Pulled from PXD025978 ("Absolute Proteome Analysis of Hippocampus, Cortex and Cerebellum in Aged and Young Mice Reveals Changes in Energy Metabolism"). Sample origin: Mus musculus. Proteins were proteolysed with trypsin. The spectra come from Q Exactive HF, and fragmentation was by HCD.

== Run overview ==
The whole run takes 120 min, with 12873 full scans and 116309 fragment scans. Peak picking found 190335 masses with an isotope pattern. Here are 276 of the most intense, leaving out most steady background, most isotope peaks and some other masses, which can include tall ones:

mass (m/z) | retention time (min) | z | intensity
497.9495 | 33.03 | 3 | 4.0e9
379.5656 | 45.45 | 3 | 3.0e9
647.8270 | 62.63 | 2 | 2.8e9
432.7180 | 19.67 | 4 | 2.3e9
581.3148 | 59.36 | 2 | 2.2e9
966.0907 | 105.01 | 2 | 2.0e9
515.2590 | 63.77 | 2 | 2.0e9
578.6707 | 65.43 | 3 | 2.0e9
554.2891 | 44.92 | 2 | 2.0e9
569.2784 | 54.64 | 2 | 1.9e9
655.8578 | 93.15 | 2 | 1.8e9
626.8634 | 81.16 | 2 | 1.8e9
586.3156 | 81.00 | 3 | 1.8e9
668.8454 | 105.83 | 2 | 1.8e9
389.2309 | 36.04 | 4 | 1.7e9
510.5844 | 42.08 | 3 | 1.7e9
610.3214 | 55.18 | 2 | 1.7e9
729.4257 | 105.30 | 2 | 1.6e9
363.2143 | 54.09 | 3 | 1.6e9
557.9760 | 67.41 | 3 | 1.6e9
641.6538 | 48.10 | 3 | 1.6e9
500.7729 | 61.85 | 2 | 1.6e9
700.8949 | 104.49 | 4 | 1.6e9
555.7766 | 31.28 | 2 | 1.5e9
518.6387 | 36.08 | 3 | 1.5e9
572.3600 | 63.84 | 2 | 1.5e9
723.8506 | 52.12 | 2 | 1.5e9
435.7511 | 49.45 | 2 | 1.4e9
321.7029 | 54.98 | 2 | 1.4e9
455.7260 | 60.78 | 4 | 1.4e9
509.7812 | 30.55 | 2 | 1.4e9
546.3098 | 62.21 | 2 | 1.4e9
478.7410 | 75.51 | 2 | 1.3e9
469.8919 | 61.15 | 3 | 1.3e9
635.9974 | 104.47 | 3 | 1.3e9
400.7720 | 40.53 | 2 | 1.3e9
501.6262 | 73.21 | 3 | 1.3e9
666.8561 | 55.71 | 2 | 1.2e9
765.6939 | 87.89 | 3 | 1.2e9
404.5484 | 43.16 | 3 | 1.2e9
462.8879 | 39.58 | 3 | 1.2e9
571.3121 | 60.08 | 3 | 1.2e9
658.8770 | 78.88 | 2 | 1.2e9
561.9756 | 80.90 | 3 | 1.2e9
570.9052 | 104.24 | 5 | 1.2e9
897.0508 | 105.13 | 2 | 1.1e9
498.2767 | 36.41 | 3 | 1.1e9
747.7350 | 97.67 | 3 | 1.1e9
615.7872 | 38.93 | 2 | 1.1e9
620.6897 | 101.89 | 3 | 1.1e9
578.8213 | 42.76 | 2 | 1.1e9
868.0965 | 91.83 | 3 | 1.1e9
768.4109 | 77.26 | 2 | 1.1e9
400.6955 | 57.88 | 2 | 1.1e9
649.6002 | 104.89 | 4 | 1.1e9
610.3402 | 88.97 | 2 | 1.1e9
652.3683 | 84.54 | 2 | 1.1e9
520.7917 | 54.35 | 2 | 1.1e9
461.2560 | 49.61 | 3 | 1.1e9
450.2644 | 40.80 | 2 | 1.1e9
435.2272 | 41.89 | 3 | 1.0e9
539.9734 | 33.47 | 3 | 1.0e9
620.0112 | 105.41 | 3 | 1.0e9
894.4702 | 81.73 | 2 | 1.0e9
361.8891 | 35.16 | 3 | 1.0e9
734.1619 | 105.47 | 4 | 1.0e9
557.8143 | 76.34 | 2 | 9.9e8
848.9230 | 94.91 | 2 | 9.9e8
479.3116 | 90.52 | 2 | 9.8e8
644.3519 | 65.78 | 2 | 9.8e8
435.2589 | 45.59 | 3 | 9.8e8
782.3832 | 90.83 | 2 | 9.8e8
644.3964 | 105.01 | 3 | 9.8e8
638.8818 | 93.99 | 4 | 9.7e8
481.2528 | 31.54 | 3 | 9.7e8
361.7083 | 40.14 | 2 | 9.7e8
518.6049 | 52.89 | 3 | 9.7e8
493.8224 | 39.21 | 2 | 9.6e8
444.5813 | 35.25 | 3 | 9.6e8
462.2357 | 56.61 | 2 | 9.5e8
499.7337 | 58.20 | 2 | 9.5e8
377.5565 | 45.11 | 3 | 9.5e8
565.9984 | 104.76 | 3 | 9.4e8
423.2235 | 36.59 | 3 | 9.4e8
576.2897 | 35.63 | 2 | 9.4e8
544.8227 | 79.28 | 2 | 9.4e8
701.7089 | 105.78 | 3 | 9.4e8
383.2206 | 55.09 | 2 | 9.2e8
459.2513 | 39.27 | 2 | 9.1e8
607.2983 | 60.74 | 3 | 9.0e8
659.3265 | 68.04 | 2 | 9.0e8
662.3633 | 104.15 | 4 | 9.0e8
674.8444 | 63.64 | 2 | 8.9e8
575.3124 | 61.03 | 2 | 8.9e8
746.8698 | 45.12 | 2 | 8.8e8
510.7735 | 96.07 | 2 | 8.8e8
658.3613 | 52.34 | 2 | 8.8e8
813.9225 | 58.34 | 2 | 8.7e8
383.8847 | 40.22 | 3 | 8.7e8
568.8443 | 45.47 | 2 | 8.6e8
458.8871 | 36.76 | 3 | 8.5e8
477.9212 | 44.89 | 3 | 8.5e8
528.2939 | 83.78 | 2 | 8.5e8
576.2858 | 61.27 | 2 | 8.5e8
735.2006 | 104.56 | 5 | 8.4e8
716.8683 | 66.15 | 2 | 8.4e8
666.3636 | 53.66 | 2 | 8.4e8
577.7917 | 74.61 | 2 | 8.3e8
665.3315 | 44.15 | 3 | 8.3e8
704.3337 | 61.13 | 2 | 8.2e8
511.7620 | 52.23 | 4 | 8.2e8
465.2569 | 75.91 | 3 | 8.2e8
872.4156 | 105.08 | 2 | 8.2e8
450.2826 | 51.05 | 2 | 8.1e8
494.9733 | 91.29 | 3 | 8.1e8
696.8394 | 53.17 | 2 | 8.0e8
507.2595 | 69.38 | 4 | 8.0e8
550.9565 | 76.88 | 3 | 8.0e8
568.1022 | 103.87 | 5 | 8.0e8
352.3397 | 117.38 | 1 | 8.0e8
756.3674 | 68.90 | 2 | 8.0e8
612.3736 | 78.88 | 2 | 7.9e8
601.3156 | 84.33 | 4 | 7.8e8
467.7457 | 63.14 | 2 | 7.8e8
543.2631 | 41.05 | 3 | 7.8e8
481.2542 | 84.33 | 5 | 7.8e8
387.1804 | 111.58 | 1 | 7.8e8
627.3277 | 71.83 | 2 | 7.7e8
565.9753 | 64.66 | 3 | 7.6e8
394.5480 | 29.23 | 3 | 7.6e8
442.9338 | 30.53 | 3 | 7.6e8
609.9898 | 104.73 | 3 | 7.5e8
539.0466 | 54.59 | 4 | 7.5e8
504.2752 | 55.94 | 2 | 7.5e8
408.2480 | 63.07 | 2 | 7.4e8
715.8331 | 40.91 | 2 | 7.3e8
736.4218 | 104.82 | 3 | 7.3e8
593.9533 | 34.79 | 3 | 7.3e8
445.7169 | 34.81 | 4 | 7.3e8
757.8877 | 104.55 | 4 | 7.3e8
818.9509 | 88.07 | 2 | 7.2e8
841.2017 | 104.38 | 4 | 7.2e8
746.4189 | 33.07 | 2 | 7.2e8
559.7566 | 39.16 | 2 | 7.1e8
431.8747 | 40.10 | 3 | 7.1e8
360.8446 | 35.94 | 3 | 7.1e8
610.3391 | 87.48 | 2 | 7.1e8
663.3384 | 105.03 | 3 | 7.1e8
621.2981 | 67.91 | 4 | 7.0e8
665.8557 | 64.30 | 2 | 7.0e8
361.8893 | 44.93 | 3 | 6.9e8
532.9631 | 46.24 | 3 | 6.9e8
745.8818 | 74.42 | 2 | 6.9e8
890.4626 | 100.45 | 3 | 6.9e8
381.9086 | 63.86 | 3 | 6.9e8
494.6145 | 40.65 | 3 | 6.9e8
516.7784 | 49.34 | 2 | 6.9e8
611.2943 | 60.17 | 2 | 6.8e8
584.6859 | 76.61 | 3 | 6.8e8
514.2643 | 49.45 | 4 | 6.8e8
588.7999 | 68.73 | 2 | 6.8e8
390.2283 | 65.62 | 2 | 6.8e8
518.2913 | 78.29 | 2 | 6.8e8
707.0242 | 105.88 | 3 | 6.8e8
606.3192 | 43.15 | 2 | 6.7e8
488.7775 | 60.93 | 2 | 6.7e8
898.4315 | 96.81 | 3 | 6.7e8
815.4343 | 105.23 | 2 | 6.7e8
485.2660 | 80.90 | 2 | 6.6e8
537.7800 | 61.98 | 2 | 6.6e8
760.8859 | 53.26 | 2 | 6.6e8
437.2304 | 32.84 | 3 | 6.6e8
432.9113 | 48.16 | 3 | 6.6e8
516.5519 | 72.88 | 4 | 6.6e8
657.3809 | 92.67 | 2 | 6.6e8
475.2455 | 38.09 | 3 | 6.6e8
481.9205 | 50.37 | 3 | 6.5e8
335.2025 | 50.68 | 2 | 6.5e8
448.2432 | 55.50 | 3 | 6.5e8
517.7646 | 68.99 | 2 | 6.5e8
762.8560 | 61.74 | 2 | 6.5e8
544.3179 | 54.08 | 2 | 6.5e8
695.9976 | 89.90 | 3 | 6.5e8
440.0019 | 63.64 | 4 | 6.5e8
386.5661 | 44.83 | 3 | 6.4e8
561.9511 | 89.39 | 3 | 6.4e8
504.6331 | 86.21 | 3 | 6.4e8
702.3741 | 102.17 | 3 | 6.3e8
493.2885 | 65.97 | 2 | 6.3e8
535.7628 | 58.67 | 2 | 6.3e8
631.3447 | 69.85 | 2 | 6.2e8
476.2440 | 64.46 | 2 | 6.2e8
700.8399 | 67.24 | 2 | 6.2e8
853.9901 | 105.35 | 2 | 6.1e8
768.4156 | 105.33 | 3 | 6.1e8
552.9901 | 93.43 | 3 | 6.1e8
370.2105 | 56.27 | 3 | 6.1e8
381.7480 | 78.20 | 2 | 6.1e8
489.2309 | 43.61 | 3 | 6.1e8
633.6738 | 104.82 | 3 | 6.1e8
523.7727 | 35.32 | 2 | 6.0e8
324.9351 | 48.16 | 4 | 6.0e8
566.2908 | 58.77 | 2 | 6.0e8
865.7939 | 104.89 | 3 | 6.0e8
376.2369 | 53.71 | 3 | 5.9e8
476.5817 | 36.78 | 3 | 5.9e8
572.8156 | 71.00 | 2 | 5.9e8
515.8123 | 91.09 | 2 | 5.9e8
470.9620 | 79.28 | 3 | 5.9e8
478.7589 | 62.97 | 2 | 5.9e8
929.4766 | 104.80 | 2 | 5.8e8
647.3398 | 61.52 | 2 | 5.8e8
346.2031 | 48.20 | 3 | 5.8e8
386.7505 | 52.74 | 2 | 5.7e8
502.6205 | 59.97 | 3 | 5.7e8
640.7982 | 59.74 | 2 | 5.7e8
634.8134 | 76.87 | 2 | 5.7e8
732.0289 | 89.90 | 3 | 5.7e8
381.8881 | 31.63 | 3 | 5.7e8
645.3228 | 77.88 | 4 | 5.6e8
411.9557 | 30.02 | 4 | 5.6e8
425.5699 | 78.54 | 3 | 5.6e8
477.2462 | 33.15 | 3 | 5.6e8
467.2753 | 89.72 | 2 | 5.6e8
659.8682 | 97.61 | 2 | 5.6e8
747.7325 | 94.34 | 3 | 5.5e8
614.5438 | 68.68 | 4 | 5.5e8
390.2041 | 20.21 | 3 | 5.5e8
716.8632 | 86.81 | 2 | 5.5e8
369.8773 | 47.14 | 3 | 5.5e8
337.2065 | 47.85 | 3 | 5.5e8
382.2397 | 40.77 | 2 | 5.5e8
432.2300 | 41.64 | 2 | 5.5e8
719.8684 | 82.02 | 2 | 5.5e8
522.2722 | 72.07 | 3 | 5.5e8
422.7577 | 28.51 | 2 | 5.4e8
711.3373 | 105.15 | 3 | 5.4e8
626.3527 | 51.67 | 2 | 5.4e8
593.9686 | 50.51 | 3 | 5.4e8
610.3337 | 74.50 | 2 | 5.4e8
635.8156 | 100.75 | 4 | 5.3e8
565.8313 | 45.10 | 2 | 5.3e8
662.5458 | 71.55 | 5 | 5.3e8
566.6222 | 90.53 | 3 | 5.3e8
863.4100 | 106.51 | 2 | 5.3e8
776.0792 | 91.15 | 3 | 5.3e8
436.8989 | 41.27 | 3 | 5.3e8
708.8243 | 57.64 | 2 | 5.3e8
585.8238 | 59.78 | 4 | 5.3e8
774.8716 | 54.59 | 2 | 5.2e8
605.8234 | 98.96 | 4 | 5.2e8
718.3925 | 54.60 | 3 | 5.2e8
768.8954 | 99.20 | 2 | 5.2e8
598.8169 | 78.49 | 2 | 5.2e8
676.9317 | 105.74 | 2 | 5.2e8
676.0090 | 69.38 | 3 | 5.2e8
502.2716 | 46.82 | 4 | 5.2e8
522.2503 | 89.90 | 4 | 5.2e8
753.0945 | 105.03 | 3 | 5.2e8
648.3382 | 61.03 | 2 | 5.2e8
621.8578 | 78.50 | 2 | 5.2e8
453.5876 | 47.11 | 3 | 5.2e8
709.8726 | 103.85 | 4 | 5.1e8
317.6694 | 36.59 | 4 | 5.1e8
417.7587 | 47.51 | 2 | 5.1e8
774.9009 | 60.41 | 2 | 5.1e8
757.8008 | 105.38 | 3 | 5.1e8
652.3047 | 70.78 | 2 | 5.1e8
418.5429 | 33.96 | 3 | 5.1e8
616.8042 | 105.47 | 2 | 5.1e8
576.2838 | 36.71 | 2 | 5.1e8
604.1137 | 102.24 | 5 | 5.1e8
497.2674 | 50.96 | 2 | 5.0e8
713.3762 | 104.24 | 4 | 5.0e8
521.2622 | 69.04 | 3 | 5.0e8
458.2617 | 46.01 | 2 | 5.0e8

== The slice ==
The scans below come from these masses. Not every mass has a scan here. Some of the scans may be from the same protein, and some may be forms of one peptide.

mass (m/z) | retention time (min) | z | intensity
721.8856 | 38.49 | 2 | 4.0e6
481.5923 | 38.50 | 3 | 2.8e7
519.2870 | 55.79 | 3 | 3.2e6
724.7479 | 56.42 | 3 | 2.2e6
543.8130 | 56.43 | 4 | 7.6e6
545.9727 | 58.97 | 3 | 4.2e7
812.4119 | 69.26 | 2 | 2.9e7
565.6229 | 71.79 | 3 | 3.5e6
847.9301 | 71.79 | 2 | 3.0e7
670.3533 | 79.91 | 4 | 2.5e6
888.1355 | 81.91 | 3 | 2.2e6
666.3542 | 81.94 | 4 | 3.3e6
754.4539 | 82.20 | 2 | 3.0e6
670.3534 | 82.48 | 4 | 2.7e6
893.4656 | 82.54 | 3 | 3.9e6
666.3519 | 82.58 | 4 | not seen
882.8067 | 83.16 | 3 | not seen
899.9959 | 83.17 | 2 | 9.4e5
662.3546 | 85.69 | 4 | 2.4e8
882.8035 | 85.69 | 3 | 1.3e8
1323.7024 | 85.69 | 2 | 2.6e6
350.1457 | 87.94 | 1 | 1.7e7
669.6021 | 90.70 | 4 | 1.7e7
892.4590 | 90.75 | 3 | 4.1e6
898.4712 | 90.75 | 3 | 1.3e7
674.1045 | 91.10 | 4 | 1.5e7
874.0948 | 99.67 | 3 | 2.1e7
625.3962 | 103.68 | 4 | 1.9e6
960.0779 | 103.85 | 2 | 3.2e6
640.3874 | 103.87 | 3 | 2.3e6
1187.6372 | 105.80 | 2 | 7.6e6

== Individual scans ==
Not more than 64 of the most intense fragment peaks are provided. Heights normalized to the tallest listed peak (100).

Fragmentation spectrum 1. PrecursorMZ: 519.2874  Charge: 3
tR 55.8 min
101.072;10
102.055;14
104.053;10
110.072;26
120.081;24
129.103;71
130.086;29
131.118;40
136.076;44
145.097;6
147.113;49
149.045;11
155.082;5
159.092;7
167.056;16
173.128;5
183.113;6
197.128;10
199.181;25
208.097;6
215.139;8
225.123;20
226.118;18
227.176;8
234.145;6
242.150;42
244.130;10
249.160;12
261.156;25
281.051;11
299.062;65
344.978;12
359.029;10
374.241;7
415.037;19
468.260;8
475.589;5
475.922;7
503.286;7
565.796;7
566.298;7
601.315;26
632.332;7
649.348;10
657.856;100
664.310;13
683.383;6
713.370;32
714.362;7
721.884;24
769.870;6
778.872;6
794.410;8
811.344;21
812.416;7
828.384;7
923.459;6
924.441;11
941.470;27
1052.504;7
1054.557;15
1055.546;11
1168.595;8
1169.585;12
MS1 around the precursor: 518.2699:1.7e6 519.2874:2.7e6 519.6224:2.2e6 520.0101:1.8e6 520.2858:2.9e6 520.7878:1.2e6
Ranking: {"LQLAIRNDEELNK": 0.99}
Peak annotations:
y11++: 657.86
y1-H2O: 129.10
y1: 147.11
b2: 242.15
y12-NH3++: 713.37
y1-NH3: 130.09
y10++: 601.32
y2: 261.16
y12++: 721.88
b2-NH3: 225.12
Imm-E: 102.06
Imm-Q: 101.07
y2-NH3: 244.13
y11-NH3++: 649.35
y9++ iso1: 566.30
y4: 503.29
y9++: 565.80
y3: 374.24
y5: 632.33

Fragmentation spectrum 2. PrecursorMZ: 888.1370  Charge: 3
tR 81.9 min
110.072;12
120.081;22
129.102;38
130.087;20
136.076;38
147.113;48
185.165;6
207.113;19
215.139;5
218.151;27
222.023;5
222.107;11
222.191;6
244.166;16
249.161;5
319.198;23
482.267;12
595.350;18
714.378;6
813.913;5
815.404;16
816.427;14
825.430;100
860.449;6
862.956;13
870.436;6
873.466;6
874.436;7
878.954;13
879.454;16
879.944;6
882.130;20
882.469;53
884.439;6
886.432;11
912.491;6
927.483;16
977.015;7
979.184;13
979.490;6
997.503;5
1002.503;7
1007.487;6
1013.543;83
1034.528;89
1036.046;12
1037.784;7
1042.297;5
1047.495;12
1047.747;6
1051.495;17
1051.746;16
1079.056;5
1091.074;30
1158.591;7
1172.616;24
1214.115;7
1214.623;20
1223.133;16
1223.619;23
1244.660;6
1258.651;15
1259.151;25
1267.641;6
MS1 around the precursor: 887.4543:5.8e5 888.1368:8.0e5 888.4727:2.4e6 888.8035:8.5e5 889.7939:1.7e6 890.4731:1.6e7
Ranking: {"IW[Oxidation]AREILDSRGNPTVEVDLYTAK": 0.35}
Peak annotations:
y15++: 825.43
b18++: 1034.53
b8: 1013.54
parent-NH3+++: 882.47
y1: 147.11
y1-H2O: 129.10
Imm-Y: 136.08
b19++: 1091.07
y2: 218.15
b22++ iso1: 1259.15
b20++: 1172.62
y3: 319.20
b21-NH3++: 1214.62
y1-NH3: 130.09
parent-H2O+++: 882.13
y5: 595.35
b16++: 927.48
b21++: 1223.13
b22++: 1258.65
y15-H2O++: 816.43
b15++: 862.96
y4: 482.27
b17++: 977.02
y16-NH3++: 874.44
b21-H2O++: 1214.12
b12++: 714.38

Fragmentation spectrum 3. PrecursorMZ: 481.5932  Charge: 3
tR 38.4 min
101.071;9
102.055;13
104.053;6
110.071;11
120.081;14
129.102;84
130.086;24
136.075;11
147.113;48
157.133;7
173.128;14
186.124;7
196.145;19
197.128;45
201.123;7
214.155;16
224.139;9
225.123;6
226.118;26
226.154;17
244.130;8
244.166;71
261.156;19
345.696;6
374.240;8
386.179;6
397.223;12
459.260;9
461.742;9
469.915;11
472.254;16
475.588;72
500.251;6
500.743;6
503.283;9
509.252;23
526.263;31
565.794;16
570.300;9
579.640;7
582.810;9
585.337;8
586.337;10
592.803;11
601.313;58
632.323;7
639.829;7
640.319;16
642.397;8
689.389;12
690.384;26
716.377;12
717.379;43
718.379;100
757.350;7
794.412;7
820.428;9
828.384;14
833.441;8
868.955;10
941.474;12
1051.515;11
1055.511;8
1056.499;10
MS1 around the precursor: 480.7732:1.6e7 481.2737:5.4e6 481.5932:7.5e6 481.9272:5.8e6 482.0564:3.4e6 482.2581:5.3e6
Relative to scan 1, the neutral mass is about 113.08 Da lighter. The peaks in common include that scan's y1, y2, y3, y4, y5, y9++ and y10++.
Ranking: {"QLAIRNDEELNK": 0.99}
Peak annotations:
y1-H2O: 129.10
parent-H2O+++: 475.59
y10++: 601.31
y1: 147.11
b9-H2O++: 526.26
y1-NH3: 130.09
y8++: 509.25
y2: 261.16
y9++: 565.79
b11-NH3++: 640.32
a2: 214.16
Imm-E: 102.06
b7-H2O++: 397.22
y10-NH3++: 592.80
b9-H2O: 1051.52
y4: 503.28
b10-H2O++: 582.81
b2-H2O: 224.14
b8-H2O++: 461.74
a1: 101.07
y2-NH3: 244.13
y3: 374.24
b7-NH3: 794.41
y5: 632.32
b11-H2O++: 639.83
b2-NH3: 225.12
y8-NH3++: 500.74
int(RND): 386.18
y8-H2O++: 500.25

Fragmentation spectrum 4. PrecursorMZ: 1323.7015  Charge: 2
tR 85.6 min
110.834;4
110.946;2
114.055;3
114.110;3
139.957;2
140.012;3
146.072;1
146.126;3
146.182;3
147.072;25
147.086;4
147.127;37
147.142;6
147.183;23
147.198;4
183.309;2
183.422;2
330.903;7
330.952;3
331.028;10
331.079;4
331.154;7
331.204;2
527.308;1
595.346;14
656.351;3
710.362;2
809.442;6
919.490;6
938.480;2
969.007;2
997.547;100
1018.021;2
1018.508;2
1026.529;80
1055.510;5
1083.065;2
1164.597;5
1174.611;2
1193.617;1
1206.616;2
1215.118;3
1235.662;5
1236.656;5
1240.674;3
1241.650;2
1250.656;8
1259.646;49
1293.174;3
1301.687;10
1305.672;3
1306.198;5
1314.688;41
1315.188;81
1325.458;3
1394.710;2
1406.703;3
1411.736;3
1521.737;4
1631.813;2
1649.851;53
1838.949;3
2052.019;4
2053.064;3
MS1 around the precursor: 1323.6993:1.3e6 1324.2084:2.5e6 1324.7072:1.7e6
Ranking: {"IWAREILDSRGNPTVEVDLYTAK": 0.99}
Peak annotations:
b8: 997.55
parent-NH3++: 1315.19
b18++: 1026.53
y15: 1649.85
parent-H2O++: 1314.69
y5: 595.35
b22++: 1250.66
y7: 809.44
b16++: 919.49
y11 iso1: 1236.66
y11: 1235.66
b20++: 1164.60
b18: 2052.02
b12: 1411.74
b10: 1240.67
b5: 656.35
b21++: 1215.12
y13: 1406.70
b12-NH3: 1394.71
y15-H2O: 1631.81
b21-NH3++: 1206.62
b22-H2O++: 1241.65
b19++: 1083.07
y6: 710.36
b17++: 969.01
y8: 938.48
b18-NH3++: 1018.02
b4: 527.31

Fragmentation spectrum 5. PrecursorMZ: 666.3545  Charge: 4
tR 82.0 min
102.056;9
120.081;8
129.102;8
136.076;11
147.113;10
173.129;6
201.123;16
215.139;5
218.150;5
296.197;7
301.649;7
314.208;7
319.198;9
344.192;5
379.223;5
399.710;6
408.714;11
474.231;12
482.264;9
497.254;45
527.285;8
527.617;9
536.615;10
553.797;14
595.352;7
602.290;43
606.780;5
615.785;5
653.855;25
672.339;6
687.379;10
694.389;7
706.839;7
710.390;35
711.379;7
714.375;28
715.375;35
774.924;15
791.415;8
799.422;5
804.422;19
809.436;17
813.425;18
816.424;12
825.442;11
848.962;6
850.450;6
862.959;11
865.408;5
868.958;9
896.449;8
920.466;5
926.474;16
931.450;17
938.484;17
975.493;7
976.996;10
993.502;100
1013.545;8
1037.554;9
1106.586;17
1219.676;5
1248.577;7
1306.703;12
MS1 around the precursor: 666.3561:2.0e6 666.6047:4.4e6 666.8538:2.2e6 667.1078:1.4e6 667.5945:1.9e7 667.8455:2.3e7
Against scan 4, this peptide measures about 16.00 Da heavier. Shared peaks include scan 4's y5, y7 and y8. Shifted by that mass: scan 4's b5 to 672.34, b8 to 1013.55.
Ranking: {"IW[Oxidation]AREILDSRGNPTVEVDLYTAK": 0.70}
Peak annotations:
b12++: 714.38
b14-H2O++: 804.42
b14++: 813.43
y7: 809.44
y8: 938.48
y2-NH3: 201.12
y15-H2O++: 816.42
Imm-Y: 136.08
b15++: 862.96
y1: 147.11
Imm-E: 102.06
y4: 482.26
y3: 319.20
y9: 1037.55
b8: 1013.55
y1-H2O: 129.10
y5: 595.35
y22+++: 850.45
b5: 672.34
y8-H2O: 920.47
y2: 218.15

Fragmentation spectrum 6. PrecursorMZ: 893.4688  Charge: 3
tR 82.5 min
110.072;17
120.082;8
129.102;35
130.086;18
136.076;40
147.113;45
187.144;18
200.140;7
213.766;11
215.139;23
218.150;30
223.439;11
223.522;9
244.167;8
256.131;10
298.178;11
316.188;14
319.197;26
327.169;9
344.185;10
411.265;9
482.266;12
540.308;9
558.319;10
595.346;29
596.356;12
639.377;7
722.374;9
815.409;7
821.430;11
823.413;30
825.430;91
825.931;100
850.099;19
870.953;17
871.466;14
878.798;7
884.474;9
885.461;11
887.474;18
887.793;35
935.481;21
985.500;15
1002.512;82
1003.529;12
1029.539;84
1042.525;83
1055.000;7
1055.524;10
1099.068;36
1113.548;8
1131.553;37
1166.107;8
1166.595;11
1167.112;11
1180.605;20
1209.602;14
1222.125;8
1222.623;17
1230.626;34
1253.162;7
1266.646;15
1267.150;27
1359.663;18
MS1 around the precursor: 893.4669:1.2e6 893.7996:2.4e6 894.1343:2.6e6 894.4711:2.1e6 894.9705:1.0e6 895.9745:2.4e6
Ranking: {"IW[Dioxidation]AREILDSRGNPTVEVDLYTAK": 0.35}
Peak annotations:
y15++ iso1: 825.93
y15++: 825.43
b8: 1029.54
b18++: 1042.53
y1: 147.11
Imm-Y: 136.08
b19++: 1099.07
parent-NH3+++: 887.79
y1-H2O: 129.10
y2: 218.15
y5: 595.35
b22++ iso1: 1267.15
y3: 319.20
b16++: 935.48
b20++: 1180.61
y1-NH3: 130.09
parent-H2O+++: 887.47
b21-NH3++: 1222.62
b15++: 870.95
b22++: 1266.65
y4: 482.27
y5++: 298.18
b14++: 821.43
b12++: 722.37
b21-H2O++: 1222.13
y2-H2O: 200.14

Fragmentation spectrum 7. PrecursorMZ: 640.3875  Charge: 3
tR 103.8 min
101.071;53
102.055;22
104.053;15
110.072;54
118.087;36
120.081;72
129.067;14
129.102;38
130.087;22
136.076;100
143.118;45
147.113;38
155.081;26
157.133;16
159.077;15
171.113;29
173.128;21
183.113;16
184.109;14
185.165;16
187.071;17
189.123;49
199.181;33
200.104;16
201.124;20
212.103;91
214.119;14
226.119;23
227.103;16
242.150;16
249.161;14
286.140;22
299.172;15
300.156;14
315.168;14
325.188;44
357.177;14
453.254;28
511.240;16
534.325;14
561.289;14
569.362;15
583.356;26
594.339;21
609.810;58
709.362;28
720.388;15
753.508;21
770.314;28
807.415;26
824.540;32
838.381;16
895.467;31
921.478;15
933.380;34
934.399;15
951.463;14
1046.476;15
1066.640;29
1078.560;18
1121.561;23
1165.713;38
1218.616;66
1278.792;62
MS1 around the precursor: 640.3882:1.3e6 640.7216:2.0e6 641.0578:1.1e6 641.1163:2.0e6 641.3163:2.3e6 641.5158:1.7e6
Ranking: {"LLGRVTIAQGGVLPNIQAV": 0.90}
Peak annotations:
b13: 1278.79
Imm-Q: 101.07
y2: 189.12
b12: 1165.71
y1: 118.09
a2: 199.18
b8: 824.54
b11: 1066.64
y2-H2O: 171.11
b12++: 583.36
b7: 753.51
y3-H2O: 299.17
y3-NH3: 300.16

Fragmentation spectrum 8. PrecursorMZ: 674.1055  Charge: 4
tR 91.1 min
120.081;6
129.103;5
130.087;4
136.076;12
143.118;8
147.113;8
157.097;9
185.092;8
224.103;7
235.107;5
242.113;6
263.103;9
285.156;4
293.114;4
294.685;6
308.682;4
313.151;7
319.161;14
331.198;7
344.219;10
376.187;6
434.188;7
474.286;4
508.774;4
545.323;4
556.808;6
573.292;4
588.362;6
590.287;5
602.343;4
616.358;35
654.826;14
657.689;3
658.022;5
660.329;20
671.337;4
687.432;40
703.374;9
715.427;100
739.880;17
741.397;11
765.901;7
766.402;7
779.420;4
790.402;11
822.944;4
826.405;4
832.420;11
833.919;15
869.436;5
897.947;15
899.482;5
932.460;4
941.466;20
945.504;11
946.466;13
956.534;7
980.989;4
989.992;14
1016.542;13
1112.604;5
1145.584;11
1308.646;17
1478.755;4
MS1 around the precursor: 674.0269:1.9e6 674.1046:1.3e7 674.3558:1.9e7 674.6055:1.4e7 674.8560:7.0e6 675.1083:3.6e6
Ranking: {"GLFRAAVPSGASTGIYEALELRDGDK": 0.99}
Peak annotations:
b7: 715.43
a7: 687.43
b6: 616.36
y18++: 941.47
y19+++: 660.33
y13++: 739.88
y11: 1308.65
y17++: 897.95
y15++: 833.92
y11++: 654.83
y19++: 989.99
y3: 319.16
y9: 1016.54
Imm-Y: 136.08
y7: 832.42
y8: 945.50
y14++: 790.40
y10: 1145.58
y6: 703.37
int(PS-CO): 157.10
int(PS): 185.09
y1: 147.11
a2: 143.12
b16-NH3++: 766.40
b10: 956.53
int(PSGA): 313.15
y4: 434.19
b16-H2O++: 765.90
int(PSG-H2O): 224.10
int(PSG): 242.11
a6: 588.36
Imm-F: 120.08
y16++: 869.44
y1-H2O: 129.10
y5: 590.29
y18-H2O++: 932.46
y10++: 573.29
b4: 474.29
y9++: 508.77
b5: 545.32
y1-NH3: 130.09
int(YE): 293.11
b6++: 308.68
y19-H2O++: 980.99
y13: 1478.76

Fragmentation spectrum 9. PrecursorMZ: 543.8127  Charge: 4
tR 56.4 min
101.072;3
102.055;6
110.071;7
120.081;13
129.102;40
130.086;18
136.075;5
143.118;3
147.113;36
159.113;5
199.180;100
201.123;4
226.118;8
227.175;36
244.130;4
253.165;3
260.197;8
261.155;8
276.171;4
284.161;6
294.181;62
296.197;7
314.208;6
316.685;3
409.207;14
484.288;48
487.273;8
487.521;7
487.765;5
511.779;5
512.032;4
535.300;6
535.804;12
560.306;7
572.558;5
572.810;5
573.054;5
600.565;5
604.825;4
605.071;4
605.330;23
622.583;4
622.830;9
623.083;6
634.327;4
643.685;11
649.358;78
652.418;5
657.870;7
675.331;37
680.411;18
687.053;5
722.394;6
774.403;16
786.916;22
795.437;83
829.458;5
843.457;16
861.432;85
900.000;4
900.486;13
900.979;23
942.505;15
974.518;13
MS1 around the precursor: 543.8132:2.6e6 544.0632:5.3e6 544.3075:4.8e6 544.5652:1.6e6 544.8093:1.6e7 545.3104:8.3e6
Ranking: {"IIPRHLQLAIRNDEELNK": 0.90}
Peak annotations:
a2: 199.18
y16+++: 649.36
y1-H2O: 129.10
b2: 227.18
y1: 147.11
y1-NH3: 130.09
y16++++: 487.27
y2: 261.16
y16++++ iso1: 487.52
Imm-H: 110.07
Imm-E: 102.06
y17+++: 687.05
b15++: 900.00
y2-NH3: 244.13
Imm-Q: 101.07

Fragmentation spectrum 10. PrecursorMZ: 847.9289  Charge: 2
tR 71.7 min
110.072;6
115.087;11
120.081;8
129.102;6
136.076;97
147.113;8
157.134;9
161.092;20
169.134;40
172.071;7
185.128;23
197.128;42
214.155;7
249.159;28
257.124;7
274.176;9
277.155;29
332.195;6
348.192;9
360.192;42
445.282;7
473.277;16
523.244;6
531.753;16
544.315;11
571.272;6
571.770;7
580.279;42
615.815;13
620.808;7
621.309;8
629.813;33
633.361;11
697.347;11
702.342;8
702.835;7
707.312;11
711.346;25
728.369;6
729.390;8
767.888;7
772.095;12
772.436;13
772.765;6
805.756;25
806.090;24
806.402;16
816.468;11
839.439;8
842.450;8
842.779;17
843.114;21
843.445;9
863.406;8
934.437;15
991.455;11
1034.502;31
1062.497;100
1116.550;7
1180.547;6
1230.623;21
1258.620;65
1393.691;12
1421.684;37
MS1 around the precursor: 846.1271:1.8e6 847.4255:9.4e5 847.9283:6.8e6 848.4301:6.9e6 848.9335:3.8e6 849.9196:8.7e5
Ranking: {"GNYSERVGAGAPVYLAA": 0.99}
Peak annotations:
b11: 1062.50
Imm-Y: 136.08
b13: 1258.62
int(PV): 197.13
b12++: 580.28
int(PVY): 360.19
int(PV-CO): 169.13
b14: 1421.68
b13++: 629.81
a11: 1034.50
int(YL): 277.16
int(YL-CO): 249.16
b14++: 711.35
int(LA): 185.13
a13: 1230.62
y2: 161.09
b11++: 531.75
int(PVYL): 473.28
b9: 934.44
a14: 1393.69
b6: 707.31
b10: 991.46
int(PVYLA): 544.32
y6: 633.36
int(LA-CO): 157.13
int(YLA): 348.19
y3: 274.18
b13-H2O++ iso1: 621.31
b14-H2O++: 702.34
b8: 863.41
b13-H2O++: 620.81
int(GAGA): 257.12
b15++: 767.89
b12-NH3++: 571.77
b14-NH3++: 702.84
b2: 172.07
b11-NH3++: 523.24
b12-H2O++: 571.27

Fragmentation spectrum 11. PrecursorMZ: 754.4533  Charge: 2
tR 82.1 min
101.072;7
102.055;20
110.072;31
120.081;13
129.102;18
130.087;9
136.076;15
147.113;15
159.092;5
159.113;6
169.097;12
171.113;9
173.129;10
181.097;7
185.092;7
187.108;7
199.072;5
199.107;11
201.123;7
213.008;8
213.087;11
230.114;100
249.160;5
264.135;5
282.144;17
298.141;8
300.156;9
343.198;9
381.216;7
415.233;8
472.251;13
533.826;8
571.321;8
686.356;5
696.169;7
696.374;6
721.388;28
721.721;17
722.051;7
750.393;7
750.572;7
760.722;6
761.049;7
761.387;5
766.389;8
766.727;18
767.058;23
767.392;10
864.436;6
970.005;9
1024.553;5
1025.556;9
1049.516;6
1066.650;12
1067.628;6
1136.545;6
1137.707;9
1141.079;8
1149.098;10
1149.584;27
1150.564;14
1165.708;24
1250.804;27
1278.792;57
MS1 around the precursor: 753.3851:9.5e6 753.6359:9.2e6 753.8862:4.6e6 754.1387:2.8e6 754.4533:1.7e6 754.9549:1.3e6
Compared with scan 7, this peptide measures about 411.25 Da lighter. Recurring here: scan 7's b11, b12 and b13.
Ranking: {"LLGRVTIAQGGVLPN": 0.55}
Peak annotations:
y2: 230.11
b13: 1278.79
a13: 1250.80
b12: 1165.71
b11: 1066.65
y2-NH3: 213.09
y3: 343.20
a12: 1137.71
b11++: 533.83
Imm-Q: 101.07

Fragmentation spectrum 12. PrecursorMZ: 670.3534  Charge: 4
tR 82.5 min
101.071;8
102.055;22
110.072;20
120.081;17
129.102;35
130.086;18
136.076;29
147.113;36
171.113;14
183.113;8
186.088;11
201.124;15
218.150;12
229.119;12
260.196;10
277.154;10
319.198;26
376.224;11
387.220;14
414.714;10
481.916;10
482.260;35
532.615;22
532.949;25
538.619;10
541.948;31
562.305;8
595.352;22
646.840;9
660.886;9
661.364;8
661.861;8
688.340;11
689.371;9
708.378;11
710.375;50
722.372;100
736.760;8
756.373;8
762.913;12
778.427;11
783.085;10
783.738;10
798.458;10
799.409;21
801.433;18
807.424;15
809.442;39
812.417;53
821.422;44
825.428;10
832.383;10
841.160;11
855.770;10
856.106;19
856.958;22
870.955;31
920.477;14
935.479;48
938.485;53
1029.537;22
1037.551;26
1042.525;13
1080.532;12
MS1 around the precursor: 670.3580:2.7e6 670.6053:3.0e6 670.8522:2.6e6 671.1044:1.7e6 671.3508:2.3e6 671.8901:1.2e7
Compared with scan 4, the neutral mass is about 32.00 Da heavier. The peaks in common include that scan's y5, y6, y7 and y8. Moved by the same mass, divided by the ion's charge: scan 4's b5 to 688.34, b8 to 1029.54, b16++ to 935.48, b18++ to 1042.53.
Ranking: {"IW[Dioxidation]AREILDSRGNPTVEVDLYTAK": 0.85}
Peak annotations:
b12++: 722.37
y8: 938.49
b14-H2O++: 812.42
y6: 710.38
b16++: 935.48
b14++: 821.42
y7: 809.44
y1: 147.11
y1-H2O: 129.10
y4: 482.26
b15++: 870.96
Imm-Y: 136.08
y3: 319.20
y9: 1037.55
Imm-E: 102.06
b8: 1029.54
y5: 595.35
y22+++ iso1: 856.11
b6: 801.43
y1-NH3: 130.09
y2-NH3: 201.12
y8-H2O: 920.48
b18++: 1042.53
y2: 218.15
int(LD): 229.12
b5: 688.34
b12+++: 481.92
y15++: 825.43
y21+++: 783.09
int(LY): 277.15
y22+++: 855.77

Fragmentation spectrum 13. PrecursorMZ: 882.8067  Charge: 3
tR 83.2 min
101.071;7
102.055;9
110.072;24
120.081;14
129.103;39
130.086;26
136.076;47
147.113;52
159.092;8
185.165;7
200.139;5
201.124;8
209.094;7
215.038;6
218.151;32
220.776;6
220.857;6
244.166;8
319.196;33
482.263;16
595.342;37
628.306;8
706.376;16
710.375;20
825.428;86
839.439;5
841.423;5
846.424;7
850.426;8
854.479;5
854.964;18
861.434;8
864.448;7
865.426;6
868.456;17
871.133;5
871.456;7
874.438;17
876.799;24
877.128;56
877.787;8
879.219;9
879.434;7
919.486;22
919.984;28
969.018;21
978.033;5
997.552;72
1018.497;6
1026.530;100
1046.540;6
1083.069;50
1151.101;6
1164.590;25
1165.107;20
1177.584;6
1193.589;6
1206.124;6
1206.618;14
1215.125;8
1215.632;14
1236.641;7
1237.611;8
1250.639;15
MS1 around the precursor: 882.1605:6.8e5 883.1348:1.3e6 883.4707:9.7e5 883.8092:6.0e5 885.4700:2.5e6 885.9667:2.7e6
The same neutral mass as scan 4, at another charge, but 2 min earlier. Shared peaks include scan 4's b17++, b18++, b19++, b20++, b21++, b22++, y5 and y6.
Ranking: {"IWAREILDSRGNPTVEVDLYTAK": 0.90}
Peak annotations:
b18++: 1026.53
y15++: 825.43
b8: 997.55
parent-NH3+++: 877.13
y1: 147.11
b19++: 1083.07
Imm-Y: 136.08
y1-H2O: 129.10
y5: 595.34
y3: 319.20
y2: 218.15
b16++ iso1: 919.98
y1-NH3: 130.09
b20++: 1164.59
parent-H2O+++: 876.80
b16++: 919.49
b17++: 969.02
y21-H2O++: 1165.11
y6: 710.38
b15++: 854.96
y16-NH3++: 874.44
y4: 482.26
b12++: 706.38
b22++: 1250.64
b21++ iso1: 1215.63
b21-NH3++: 1206.62
Imm-E: 102.06
y2-NH3: 201.12
b21++: 1215.13
Imm-W: 159.09
b21-H2O++: 1206.12
y2-H2O: 200.14

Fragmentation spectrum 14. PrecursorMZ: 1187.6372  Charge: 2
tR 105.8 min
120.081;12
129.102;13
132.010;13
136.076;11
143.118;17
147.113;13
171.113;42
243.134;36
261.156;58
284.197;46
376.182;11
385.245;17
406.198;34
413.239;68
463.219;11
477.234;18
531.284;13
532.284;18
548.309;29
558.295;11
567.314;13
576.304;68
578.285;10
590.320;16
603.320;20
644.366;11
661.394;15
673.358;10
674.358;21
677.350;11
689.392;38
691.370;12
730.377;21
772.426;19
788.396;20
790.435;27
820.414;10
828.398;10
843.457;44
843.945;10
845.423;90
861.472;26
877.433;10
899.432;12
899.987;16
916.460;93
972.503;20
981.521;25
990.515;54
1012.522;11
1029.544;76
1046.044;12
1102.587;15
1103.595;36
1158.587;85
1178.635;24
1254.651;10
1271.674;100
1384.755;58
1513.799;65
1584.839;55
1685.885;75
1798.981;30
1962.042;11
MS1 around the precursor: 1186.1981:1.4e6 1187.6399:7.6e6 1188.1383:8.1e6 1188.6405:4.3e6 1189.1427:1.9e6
Ranking: {"AVLEYLTAEILELAGNAARDNK": 0.99}
Peak annotations:
y12: 1271.67
y9: 916.46
y8: 845.42
y11: 1158.59
y10: 1029.54
y16: 1685.89
b4: 413.24
b5: 576.30
y14: 1513.80
y13: 1384.76
y2: 261.16
y15: 1584.84
b9: 990.52
b3: 284.20
b2: 171.11
b6: 689.39
int(LE): 243.13
b10: 1103.60
int(LEY): 406.20
y17: 1798.98
a5: 548.31
b7: 790.44
b8: 861.47
y18++: 981.52
parent-H2O++: 1178.64
y6: 674.36
y7: 788.40
y5: 603.32
b9-H2O: 972.50
b7-H2O: 772.43
y4: 532.28
a4: 385.25
a2: 143.12
y17++: 899.99
y20++: 1102.59
a6: 661.39
y1-H2O: 129.10
y1: 147.11
y19++: 1046.04
y9-NH3: 899.43
y10-NH3: 1012.52
b5-H2O: 558.30
y3: 376.18
y18: 1962.04
Imm-Y: 136.08
y12-NH3: 1254.65
y8-NH3: 828.40

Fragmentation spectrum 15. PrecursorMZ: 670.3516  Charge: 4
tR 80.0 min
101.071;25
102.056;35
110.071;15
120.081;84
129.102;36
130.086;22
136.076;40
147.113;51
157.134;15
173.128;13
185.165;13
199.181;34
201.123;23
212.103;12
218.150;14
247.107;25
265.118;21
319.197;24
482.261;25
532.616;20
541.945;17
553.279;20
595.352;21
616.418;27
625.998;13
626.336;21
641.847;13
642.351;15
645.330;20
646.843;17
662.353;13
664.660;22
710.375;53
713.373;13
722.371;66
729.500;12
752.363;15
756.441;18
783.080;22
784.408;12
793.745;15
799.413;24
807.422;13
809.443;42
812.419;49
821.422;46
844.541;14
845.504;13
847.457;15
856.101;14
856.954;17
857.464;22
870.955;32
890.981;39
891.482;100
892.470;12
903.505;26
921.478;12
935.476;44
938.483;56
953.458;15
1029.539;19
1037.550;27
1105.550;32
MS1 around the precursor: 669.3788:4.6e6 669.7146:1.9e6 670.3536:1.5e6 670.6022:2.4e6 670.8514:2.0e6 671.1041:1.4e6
The same precursor as scan 12, but 3 min earlier. Shared peaks include that scan's y2, y3, y4, y6, y7, y8, y9 and y21+++.
Ranking: {"IW[Dioxidation]AREILDSRGNPTVEVDLYTAK": 0.85}
Peak annotations:
b12++: 722.37
y8: 938.48
y6: 710.38
y1: 147.11
b14-H2O++: 812.42
b14++: 821.42
b16++: 935.48
y7: 809.44
Imm-Y: 136.08
y1-H2O: 129.10
Imm-E: 102.06
b15++: 870.96
y9: 1037.55
int(YT-H2O): 247.11
y4: 482.26
y3: 319.20
y2-NH3: 201.12
y21+++: 783.08
y1-NH3: 130.09
int(YT): 265.12
b8: 1029.54
y2: 218.15
int(NP): 212.10

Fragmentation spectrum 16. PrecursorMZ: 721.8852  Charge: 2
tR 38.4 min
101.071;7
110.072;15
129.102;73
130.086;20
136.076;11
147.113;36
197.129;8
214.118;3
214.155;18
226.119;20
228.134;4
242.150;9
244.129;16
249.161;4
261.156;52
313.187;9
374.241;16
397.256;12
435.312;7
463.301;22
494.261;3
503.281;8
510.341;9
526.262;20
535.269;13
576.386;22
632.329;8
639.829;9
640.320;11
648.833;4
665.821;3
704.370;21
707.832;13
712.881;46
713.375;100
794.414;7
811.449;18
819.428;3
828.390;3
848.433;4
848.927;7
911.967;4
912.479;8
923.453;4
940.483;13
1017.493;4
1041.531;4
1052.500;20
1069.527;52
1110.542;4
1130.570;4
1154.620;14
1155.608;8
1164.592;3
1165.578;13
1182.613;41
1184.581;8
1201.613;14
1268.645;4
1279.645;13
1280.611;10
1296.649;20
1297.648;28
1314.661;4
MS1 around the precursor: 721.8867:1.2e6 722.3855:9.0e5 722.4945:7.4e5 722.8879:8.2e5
The same neutral mass as scan 3, in a different charge state and at about the same time. Recurring here: that scan's y1, y2, y3, y4 and y5.
Ranking: {"QLAIRNDEELNK": 0.99}
Peak annotations:
parent-NH3++: 713.38
y1-H2O: 129.10
y2: 261.16
b9: 1069.53
parent-H2O++: 712.88
b10: 1182.61
y1: 147.11
b11 iso1: 1297.65
b9-NH3: 1052.50
y1-NH3: 130.09
b9-H2O++: 526.26
b11: 1296.65
a2: 214.16
b7: 811.45
y2-NH3: 244.13
y3: 374.24
y10: 1201.61
a10: 1154.62
b11-NH3: 1279.65
b10-NH3: 1165.58
b8: 940.48
b9++: 535.27
b11-NH3++: 640.32
b11-H2O++: 639.83
b2: 242.15
b3: 313.19
y5: 632.33
y10-NH3: 1184.58
y4: 503.28
b7-NH3: 794.41
a1: 101.07
a9: 1041.53
int(LN): 228.13
y8: 1017.49
y9: 1130.57
b8-NH3: 923.45
b11++: 648.83
b10-H2O: 1164.59

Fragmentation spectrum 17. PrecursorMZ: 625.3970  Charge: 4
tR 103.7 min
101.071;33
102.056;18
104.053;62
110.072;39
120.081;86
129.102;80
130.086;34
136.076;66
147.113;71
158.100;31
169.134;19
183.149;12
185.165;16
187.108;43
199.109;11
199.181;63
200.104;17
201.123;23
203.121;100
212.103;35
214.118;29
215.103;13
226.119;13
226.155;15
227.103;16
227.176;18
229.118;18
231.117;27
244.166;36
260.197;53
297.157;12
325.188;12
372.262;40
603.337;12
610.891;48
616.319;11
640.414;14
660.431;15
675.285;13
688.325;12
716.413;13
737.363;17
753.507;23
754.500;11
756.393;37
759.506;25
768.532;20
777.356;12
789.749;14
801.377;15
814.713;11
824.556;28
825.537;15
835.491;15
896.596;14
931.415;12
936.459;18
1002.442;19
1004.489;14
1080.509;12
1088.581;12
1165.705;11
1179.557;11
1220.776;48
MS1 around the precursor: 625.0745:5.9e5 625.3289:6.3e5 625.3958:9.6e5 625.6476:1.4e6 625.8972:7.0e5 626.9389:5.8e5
Against scan 7, the neutral mass is about 579.42 Da heavier. The peaks in common include that scan's b7 and b12. Moved by the same mass: scan 7's y2 to 768.53 (y7 here).
Ranking: {"LLGRVTIAQGGVLPNIQAVLLPKK": 0.90}
Peak annotations:
y1-H2O: 129.10
y1: 147.11
a2: 199.18
y11: 1220.78
y11++: 610.89
y3: 372.26
y1-NH3: 130.09
Imm-Q: 101.07
int(GGV): 214.12
b7: 753.51
y7: 768.53
b2: 227.18
b6: 640.41
y8: 896.60
int(LPN): 325.19
b12: 1165.71

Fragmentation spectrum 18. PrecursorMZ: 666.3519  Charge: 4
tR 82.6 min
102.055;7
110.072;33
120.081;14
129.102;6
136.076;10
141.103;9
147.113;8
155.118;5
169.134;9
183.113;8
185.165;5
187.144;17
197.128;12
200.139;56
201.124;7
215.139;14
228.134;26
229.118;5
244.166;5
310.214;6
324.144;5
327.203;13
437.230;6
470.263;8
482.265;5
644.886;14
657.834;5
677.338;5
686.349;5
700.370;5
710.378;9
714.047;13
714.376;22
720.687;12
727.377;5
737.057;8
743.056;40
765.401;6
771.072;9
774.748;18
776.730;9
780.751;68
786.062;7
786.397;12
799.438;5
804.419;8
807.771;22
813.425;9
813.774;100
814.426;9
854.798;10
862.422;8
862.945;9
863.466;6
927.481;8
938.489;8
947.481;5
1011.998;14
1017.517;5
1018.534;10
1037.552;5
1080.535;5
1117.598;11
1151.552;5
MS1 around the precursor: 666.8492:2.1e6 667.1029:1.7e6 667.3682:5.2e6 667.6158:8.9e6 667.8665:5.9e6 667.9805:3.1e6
Ranking: {"IW[Oxidation]AREILDSRGNPTVEVDLYTAK": 0.25}
Peak annotations:
y2-H2O: 200.14
b12++: 714.38
Imm-Y: 136.08
y6: 710.38
b14++: 813.43
b16++: 927.48
y1: 147.11
b14-H2O++: 804.42
y8: 938.49
Imm-E: 102.06
y2-NH3: 201.12
y1-H2O: 129.10
y4: 482.27
y9: 1037.55

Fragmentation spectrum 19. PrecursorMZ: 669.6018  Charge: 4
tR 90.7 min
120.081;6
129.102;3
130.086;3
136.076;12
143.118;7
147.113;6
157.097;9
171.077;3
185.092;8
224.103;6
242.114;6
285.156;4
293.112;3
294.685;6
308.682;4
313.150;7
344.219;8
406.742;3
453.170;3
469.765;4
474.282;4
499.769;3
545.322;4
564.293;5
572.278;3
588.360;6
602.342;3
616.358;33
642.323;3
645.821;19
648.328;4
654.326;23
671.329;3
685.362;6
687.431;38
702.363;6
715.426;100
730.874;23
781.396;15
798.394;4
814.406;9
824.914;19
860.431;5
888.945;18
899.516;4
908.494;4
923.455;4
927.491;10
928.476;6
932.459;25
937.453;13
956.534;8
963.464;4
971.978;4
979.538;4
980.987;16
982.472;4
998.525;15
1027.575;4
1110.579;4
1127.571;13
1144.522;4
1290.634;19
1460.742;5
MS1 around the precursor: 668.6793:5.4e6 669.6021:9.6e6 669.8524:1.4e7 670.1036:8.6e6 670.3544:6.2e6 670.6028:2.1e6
Ranking: {"GLFRAAVPSGASTGIYEALELRD[Dehydrated]GDK": 0.45, "GLFRAAVPSGASTGIYEALELRDGD[Dehydrated]K": 0.45}
Peak annotations for the leading candidate:
b7: 715.43
a7: 687.43
b6: 616.36
y18++: 932.46
y19+++: 654.33
y13++: 730.87
y11: 1290.63
y15++: 824.91
y11++: 645.82
y17++: 888.95
y19++: 980.99
y14++: 781.40
y9: 998.53
y10: 1127.57
Imm-Y: 136.08
y8: 927.49
int(PS-CO): 157.10
y7: 814.41
int(PS): 185.09
b10: 956.53
a2: 143.12
int(PSGA): 313.15
a6: 588.36
y1: 147.11
y6: 685.36
Imm-F: 120.08
int(PSG-H2O): 224.10
y12++: 702.36
int(PSG): 242.11
y16++: 860.43
y10++: 564.29
y13: 1460.74
b6++: 308.68
b9: 899.52
b5: 545.32
b10-H2O++: 469.77
y18-H2O++: 923.46
y19-H2O++: 971.98
b4: 474.28
b11: 1027.58
y9++: 499.77
int(YE): 293.11
y1-NH3: 130.09
y1-H2O: 129.10
b8++: 406.74
y5: 572.28

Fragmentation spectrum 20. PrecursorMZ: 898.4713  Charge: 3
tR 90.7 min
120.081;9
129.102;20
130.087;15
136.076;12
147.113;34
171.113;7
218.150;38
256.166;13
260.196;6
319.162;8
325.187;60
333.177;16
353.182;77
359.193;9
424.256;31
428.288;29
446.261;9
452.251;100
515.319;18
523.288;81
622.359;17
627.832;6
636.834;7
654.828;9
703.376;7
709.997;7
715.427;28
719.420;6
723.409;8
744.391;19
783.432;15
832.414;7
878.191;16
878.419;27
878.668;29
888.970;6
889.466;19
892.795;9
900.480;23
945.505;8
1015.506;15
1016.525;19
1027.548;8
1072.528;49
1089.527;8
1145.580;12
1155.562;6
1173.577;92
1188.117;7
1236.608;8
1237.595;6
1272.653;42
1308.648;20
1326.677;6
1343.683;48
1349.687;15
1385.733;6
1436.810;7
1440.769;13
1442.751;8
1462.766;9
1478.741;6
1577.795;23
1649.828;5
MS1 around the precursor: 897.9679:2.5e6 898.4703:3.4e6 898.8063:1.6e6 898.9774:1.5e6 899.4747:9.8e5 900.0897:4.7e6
Same neutral mass as scan 8, at another charge and at about the same time. The peaks in common include scan 8's y6, y7, y8, y9, y10, y11, y11++ and y13.
Ranking: {"GLFRAAVPSGASTGIYEALELRDGDK": 0.99}
Peak annotations:
b14: 1272.65
y1: 147.11
b7: 715.43
y1-H2O: 129.10
y11: 1308.65
y9: 1016.53
y1-NH3: 130.09
y10: 1145.58
Imm-Y: 136.08
y11++: 654.83
Imm-F: 120.08
parent-NH3+++: 892.80
int(STGI): 359.19
y8: 945.51
y3: 319.16
b11: 1027.55
b2: 171.11
b23++: 1188.12
y7: 832.41
y6: 703.38
b14++: 636.83
b14-H2O++: 627.83
y13: 1478.74
b15: 1385.73
y15-NH3: 1649.83

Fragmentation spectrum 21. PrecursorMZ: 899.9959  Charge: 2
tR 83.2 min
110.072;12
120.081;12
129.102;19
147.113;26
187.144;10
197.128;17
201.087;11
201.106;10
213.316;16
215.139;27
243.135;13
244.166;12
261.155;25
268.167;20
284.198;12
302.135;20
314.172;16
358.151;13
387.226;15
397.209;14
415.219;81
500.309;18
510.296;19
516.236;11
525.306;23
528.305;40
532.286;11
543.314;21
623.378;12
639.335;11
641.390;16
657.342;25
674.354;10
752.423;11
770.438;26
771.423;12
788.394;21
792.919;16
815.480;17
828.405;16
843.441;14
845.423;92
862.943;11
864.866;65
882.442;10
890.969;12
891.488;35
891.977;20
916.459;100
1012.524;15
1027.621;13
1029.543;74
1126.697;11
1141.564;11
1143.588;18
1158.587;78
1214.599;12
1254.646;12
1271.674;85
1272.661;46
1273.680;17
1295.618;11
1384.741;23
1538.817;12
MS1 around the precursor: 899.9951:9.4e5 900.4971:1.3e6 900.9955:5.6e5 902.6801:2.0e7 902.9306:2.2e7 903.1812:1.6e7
Relative to scan 14, the neutral mass is about 575.28 Da lighter. Shared peaks include that scan's y6, y7, y8, y9, y10, y11, y12 and y13. Shifted by that mass: scan 14's b10 to 528.31 (b5 here).
Ranking: {"LTAEILELAGNAARDNK": 0.90}
Peak annotations:
y9: 916.46
y8: 845.42
y12: 1271.67
b4: 415.22
y11: 1158.59
y10: 1029.54
b5: 528.31
b2: 215.14
y1: 147.11
b7: 770.44
y2: 261.16
y13: 1384.74
y7: 788.39
b3-H2O: 268.17
int(TAE): 302.14
y1-H2O: 129.10
b5-H2O: 510.30
a5: 500.31
b2-H2O: 197.13
int(AEI): 314.17
y8-NH3: 828.41
y15++: 792.92
b6: 641.39
y10-NH3: 1012.52
a4: 387.23
y16++: 843.44
b4-H2O: 397.21
int(EI): 243.14
b15: 1538.82
y12-NH3: 1254.65
b6-H2O: 623.38
parent-H2O++: 890.97
b7-H2O: 752.42
y11-NH3: 1141.56
int(AE): 201.09
y4: 532.29
a2: 187.14
y6: 674.35

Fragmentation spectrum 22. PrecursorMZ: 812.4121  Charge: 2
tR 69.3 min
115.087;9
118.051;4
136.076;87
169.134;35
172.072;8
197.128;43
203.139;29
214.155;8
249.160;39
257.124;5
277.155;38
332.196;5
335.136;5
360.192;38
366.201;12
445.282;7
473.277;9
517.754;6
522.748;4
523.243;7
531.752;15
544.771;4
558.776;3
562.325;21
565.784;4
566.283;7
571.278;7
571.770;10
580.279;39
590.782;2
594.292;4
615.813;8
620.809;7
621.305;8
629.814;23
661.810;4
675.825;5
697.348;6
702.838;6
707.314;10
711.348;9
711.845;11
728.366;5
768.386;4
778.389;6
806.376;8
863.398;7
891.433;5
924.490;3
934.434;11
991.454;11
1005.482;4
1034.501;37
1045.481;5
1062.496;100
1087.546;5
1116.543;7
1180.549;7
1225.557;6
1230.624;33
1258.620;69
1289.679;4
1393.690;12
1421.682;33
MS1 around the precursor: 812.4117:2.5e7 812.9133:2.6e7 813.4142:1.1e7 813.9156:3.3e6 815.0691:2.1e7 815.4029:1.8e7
Against scan 10, the neutral mass is about 71.03 Da lighter. The peaks in common include that scan's b10, b11, b11++, b12++, b13, b13++, b14 and b14++. Shifted by that mass: scan 10's y3 to 203.14 (y2 here), y6 to 562.33 (y5 here).
Ranking: {"GNYSERVGAGAPVYLA": 0.99}
Peak annotations:
b11: 1062.50
Imm-Y: 136.08
b13: 1258.62
int(PV): 197.13
int(YL-CO): 249.16
b12++: 580.28
int(YL): 277.16
int(PVY): 360.19
a11: 1034.50
int(PV-CO): 169.13
b14: 1421.68
a13: 1230.62
y2: 203.14
b13++: 629.81
y5: 562.33
b11++: 531.75
y3: 366.20
a14: 1393.69
b14++ iso1: 711.85
b9: 934.43
b10: 991.45
b12-NH3++: 571.77
b6: 707.31
b14++: 711.35
int(PVYL): 473.28
b7: 806.38
b13-NH3++: 621.31
b2: 172.07
b13-H2O++: 620.81
b11-NH3++: 523.24
b8: 863.40
b12-H2O++: 571.28
a7: 778.39
b14-NH3++: 702.84
int(GAGA): 257.12
b11-NH3: 1045.48
b3: 335.14
b11-H2O++: 522.75
y13: 1289.68

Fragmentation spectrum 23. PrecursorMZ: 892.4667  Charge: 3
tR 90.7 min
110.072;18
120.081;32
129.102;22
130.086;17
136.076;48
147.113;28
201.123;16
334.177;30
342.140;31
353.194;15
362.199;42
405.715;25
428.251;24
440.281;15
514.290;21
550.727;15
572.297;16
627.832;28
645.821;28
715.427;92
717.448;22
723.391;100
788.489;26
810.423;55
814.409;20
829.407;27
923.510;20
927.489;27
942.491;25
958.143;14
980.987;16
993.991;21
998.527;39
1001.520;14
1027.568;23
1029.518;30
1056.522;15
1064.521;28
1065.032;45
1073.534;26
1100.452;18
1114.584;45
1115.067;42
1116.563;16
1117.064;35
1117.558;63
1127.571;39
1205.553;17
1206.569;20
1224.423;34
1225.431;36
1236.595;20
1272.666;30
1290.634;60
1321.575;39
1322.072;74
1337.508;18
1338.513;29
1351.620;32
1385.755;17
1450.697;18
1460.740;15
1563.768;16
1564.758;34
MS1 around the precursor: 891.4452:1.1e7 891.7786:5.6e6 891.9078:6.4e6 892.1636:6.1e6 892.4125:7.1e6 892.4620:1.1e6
Ranking: {"GLFRAAVPSGASTGIYEALELRD[Dehydrated]GDK": 0.15, "GLFRAAVPSGASTGIYEALELRDGD[Dehydrated]K": 0.15, "GLFRAAVPSGASTGIYEALE[Dehydrated]LRDGDK": 0.05}
Peak annotations for the leading candidate:
b7: 715.43
y11: 1290.63
Imm-Y: 136.08
y10: 1127.57
y9: 998.53
Imm-F: 120.08
b14: 1272.67
y6-H2O++: 334.18
y1: 147.11
b14-H2O++: 627.83
y11++: 645.82
y8: 927.49
b11: 1027.57
y1-H2O: 129.10
b11++: 514.29
y7: 814.41
y1-NH3: 130.09
b15: 1385.76
y19++: 980.99
y13: 1460.74

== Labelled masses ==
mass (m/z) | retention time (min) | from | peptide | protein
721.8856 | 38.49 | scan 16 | QLAIRNDEELNK | H2ac25 (or a close relative)
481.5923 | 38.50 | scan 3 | QLAIRNDEELNK | H2ac25 (or a close relative)
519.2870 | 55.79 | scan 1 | LQLAIRNDEELNK | H2ac25 (or a close relative)
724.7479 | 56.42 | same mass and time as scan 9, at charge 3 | IIPRHLQLAIRNDEELNK | H2ac25 (or a close relative)
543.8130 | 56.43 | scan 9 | IIPRHLQLAIRNDEELNK | H2ac25 (or a close relative)
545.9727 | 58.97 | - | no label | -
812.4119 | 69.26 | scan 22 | GNYSERVGAGAPVYLA | H2ac25 (or a close relative)
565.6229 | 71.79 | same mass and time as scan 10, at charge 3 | GNYSERVGAGAPVYLAA | H2ac25 (or a close relative)
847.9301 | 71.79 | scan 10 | GNYSERVGAGAPVYLAA | H2ac25 (or a close relative)
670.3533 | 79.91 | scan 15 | IW[Dioxidation]AREILDSRGNPTVEVDLYTAK | Eno2
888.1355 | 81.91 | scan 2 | IW[Oxidation]AREILDSRGNPTVEVDLYTAK (only a guess) | Eno2, if the peptide is right
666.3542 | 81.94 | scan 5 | IW[Oxidation]AREILDSRGNPTVEVDLYTAK (uncertain) | Eno2, if the peptide is right
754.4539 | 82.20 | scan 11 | LLGRVTIAQGGVLPN (uncertain) | H2ac25 (or a close relative), if the peptide is right
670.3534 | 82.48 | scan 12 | IW[Dioxidation]AREILDSRGNPTVEVDLYTAK | Eno2
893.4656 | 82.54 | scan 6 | IW[Dioxidation]AREILDSRGNPTVEVDLYTAK (only a guess) | Eno2, if the peptide is right
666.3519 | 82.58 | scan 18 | IW[Oxidation]AREILDSRGNPTVEVDLYTAK (only a guess) | Eno2, if the peptide is right
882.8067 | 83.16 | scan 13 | IWAREILDSRGNPTVEVDLYTAK | Eno2
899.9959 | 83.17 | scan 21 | LTAEILELAGNAARDNK | H2ac25 (or a close relative)
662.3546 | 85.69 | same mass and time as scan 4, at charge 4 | IWAREILDSRGNPTVEVDLYTAK | Eno2
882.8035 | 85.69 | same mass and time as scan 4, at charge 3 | IWAREILDSRGNPTVEVDLYTAK | Eno2
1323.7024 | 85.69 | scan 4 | IWAREILDSRGNPTVEVDLYTAK | Eno2
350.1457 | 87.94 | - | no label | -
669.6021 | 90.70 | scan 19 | GLFRAAVPSGASTGIYEALELRD[Dehydrated]GDK (site uncertain) | Eno2
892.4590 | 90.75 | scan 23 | GLFRAAVPSGASTGIYEALELRD[Dehydrated]GDK (only a guess) | Eno2, if the peptide is right
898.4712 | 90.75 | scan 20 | GLFRAAVPSGASTGIYEALELRDGDK | Eno2
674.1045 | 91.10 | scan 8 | GLFRAAVPSGASTGIYEALELRDGDK | Eno2
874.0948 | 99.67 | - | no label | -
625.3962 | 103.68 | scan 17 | LLGRVTIAQGGVLPNIQAVLLPKK | H2ac25 (or a close relative)
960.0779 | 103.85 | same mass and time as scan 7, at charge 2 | LLGRVTIAQGGVLPNIQAV | H2ac25 (or a close relative)
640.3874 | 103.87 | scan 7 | LLGRVTIAQGGVLPNIQAV | H2ac25 (or a close relative)
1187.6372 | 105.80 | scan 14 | AVLEYLTAEILELAGNAARDNK | H2ac25 (or a close relative)

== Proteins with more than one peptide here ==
- Scans 1, 3, 7, 9, 10, 14, 16, 17, 21 and 22: 9 peptides of Histone H2A type 3 (H2ac25, Q8BFU2). These scans cover residues 38-75 and 79-120 of its 130 residues. Each could also come from a close relative. Scan 11 may belong here too.
- Scans 4, 8, 12, 13, 15, 19 and 20: 2 peptides of Gamma-enolase (Eno2, P17183). These scans cover residues 6-54 of its 434 residues. Scans 2, 5, 6, 18 and 23 may belong here too.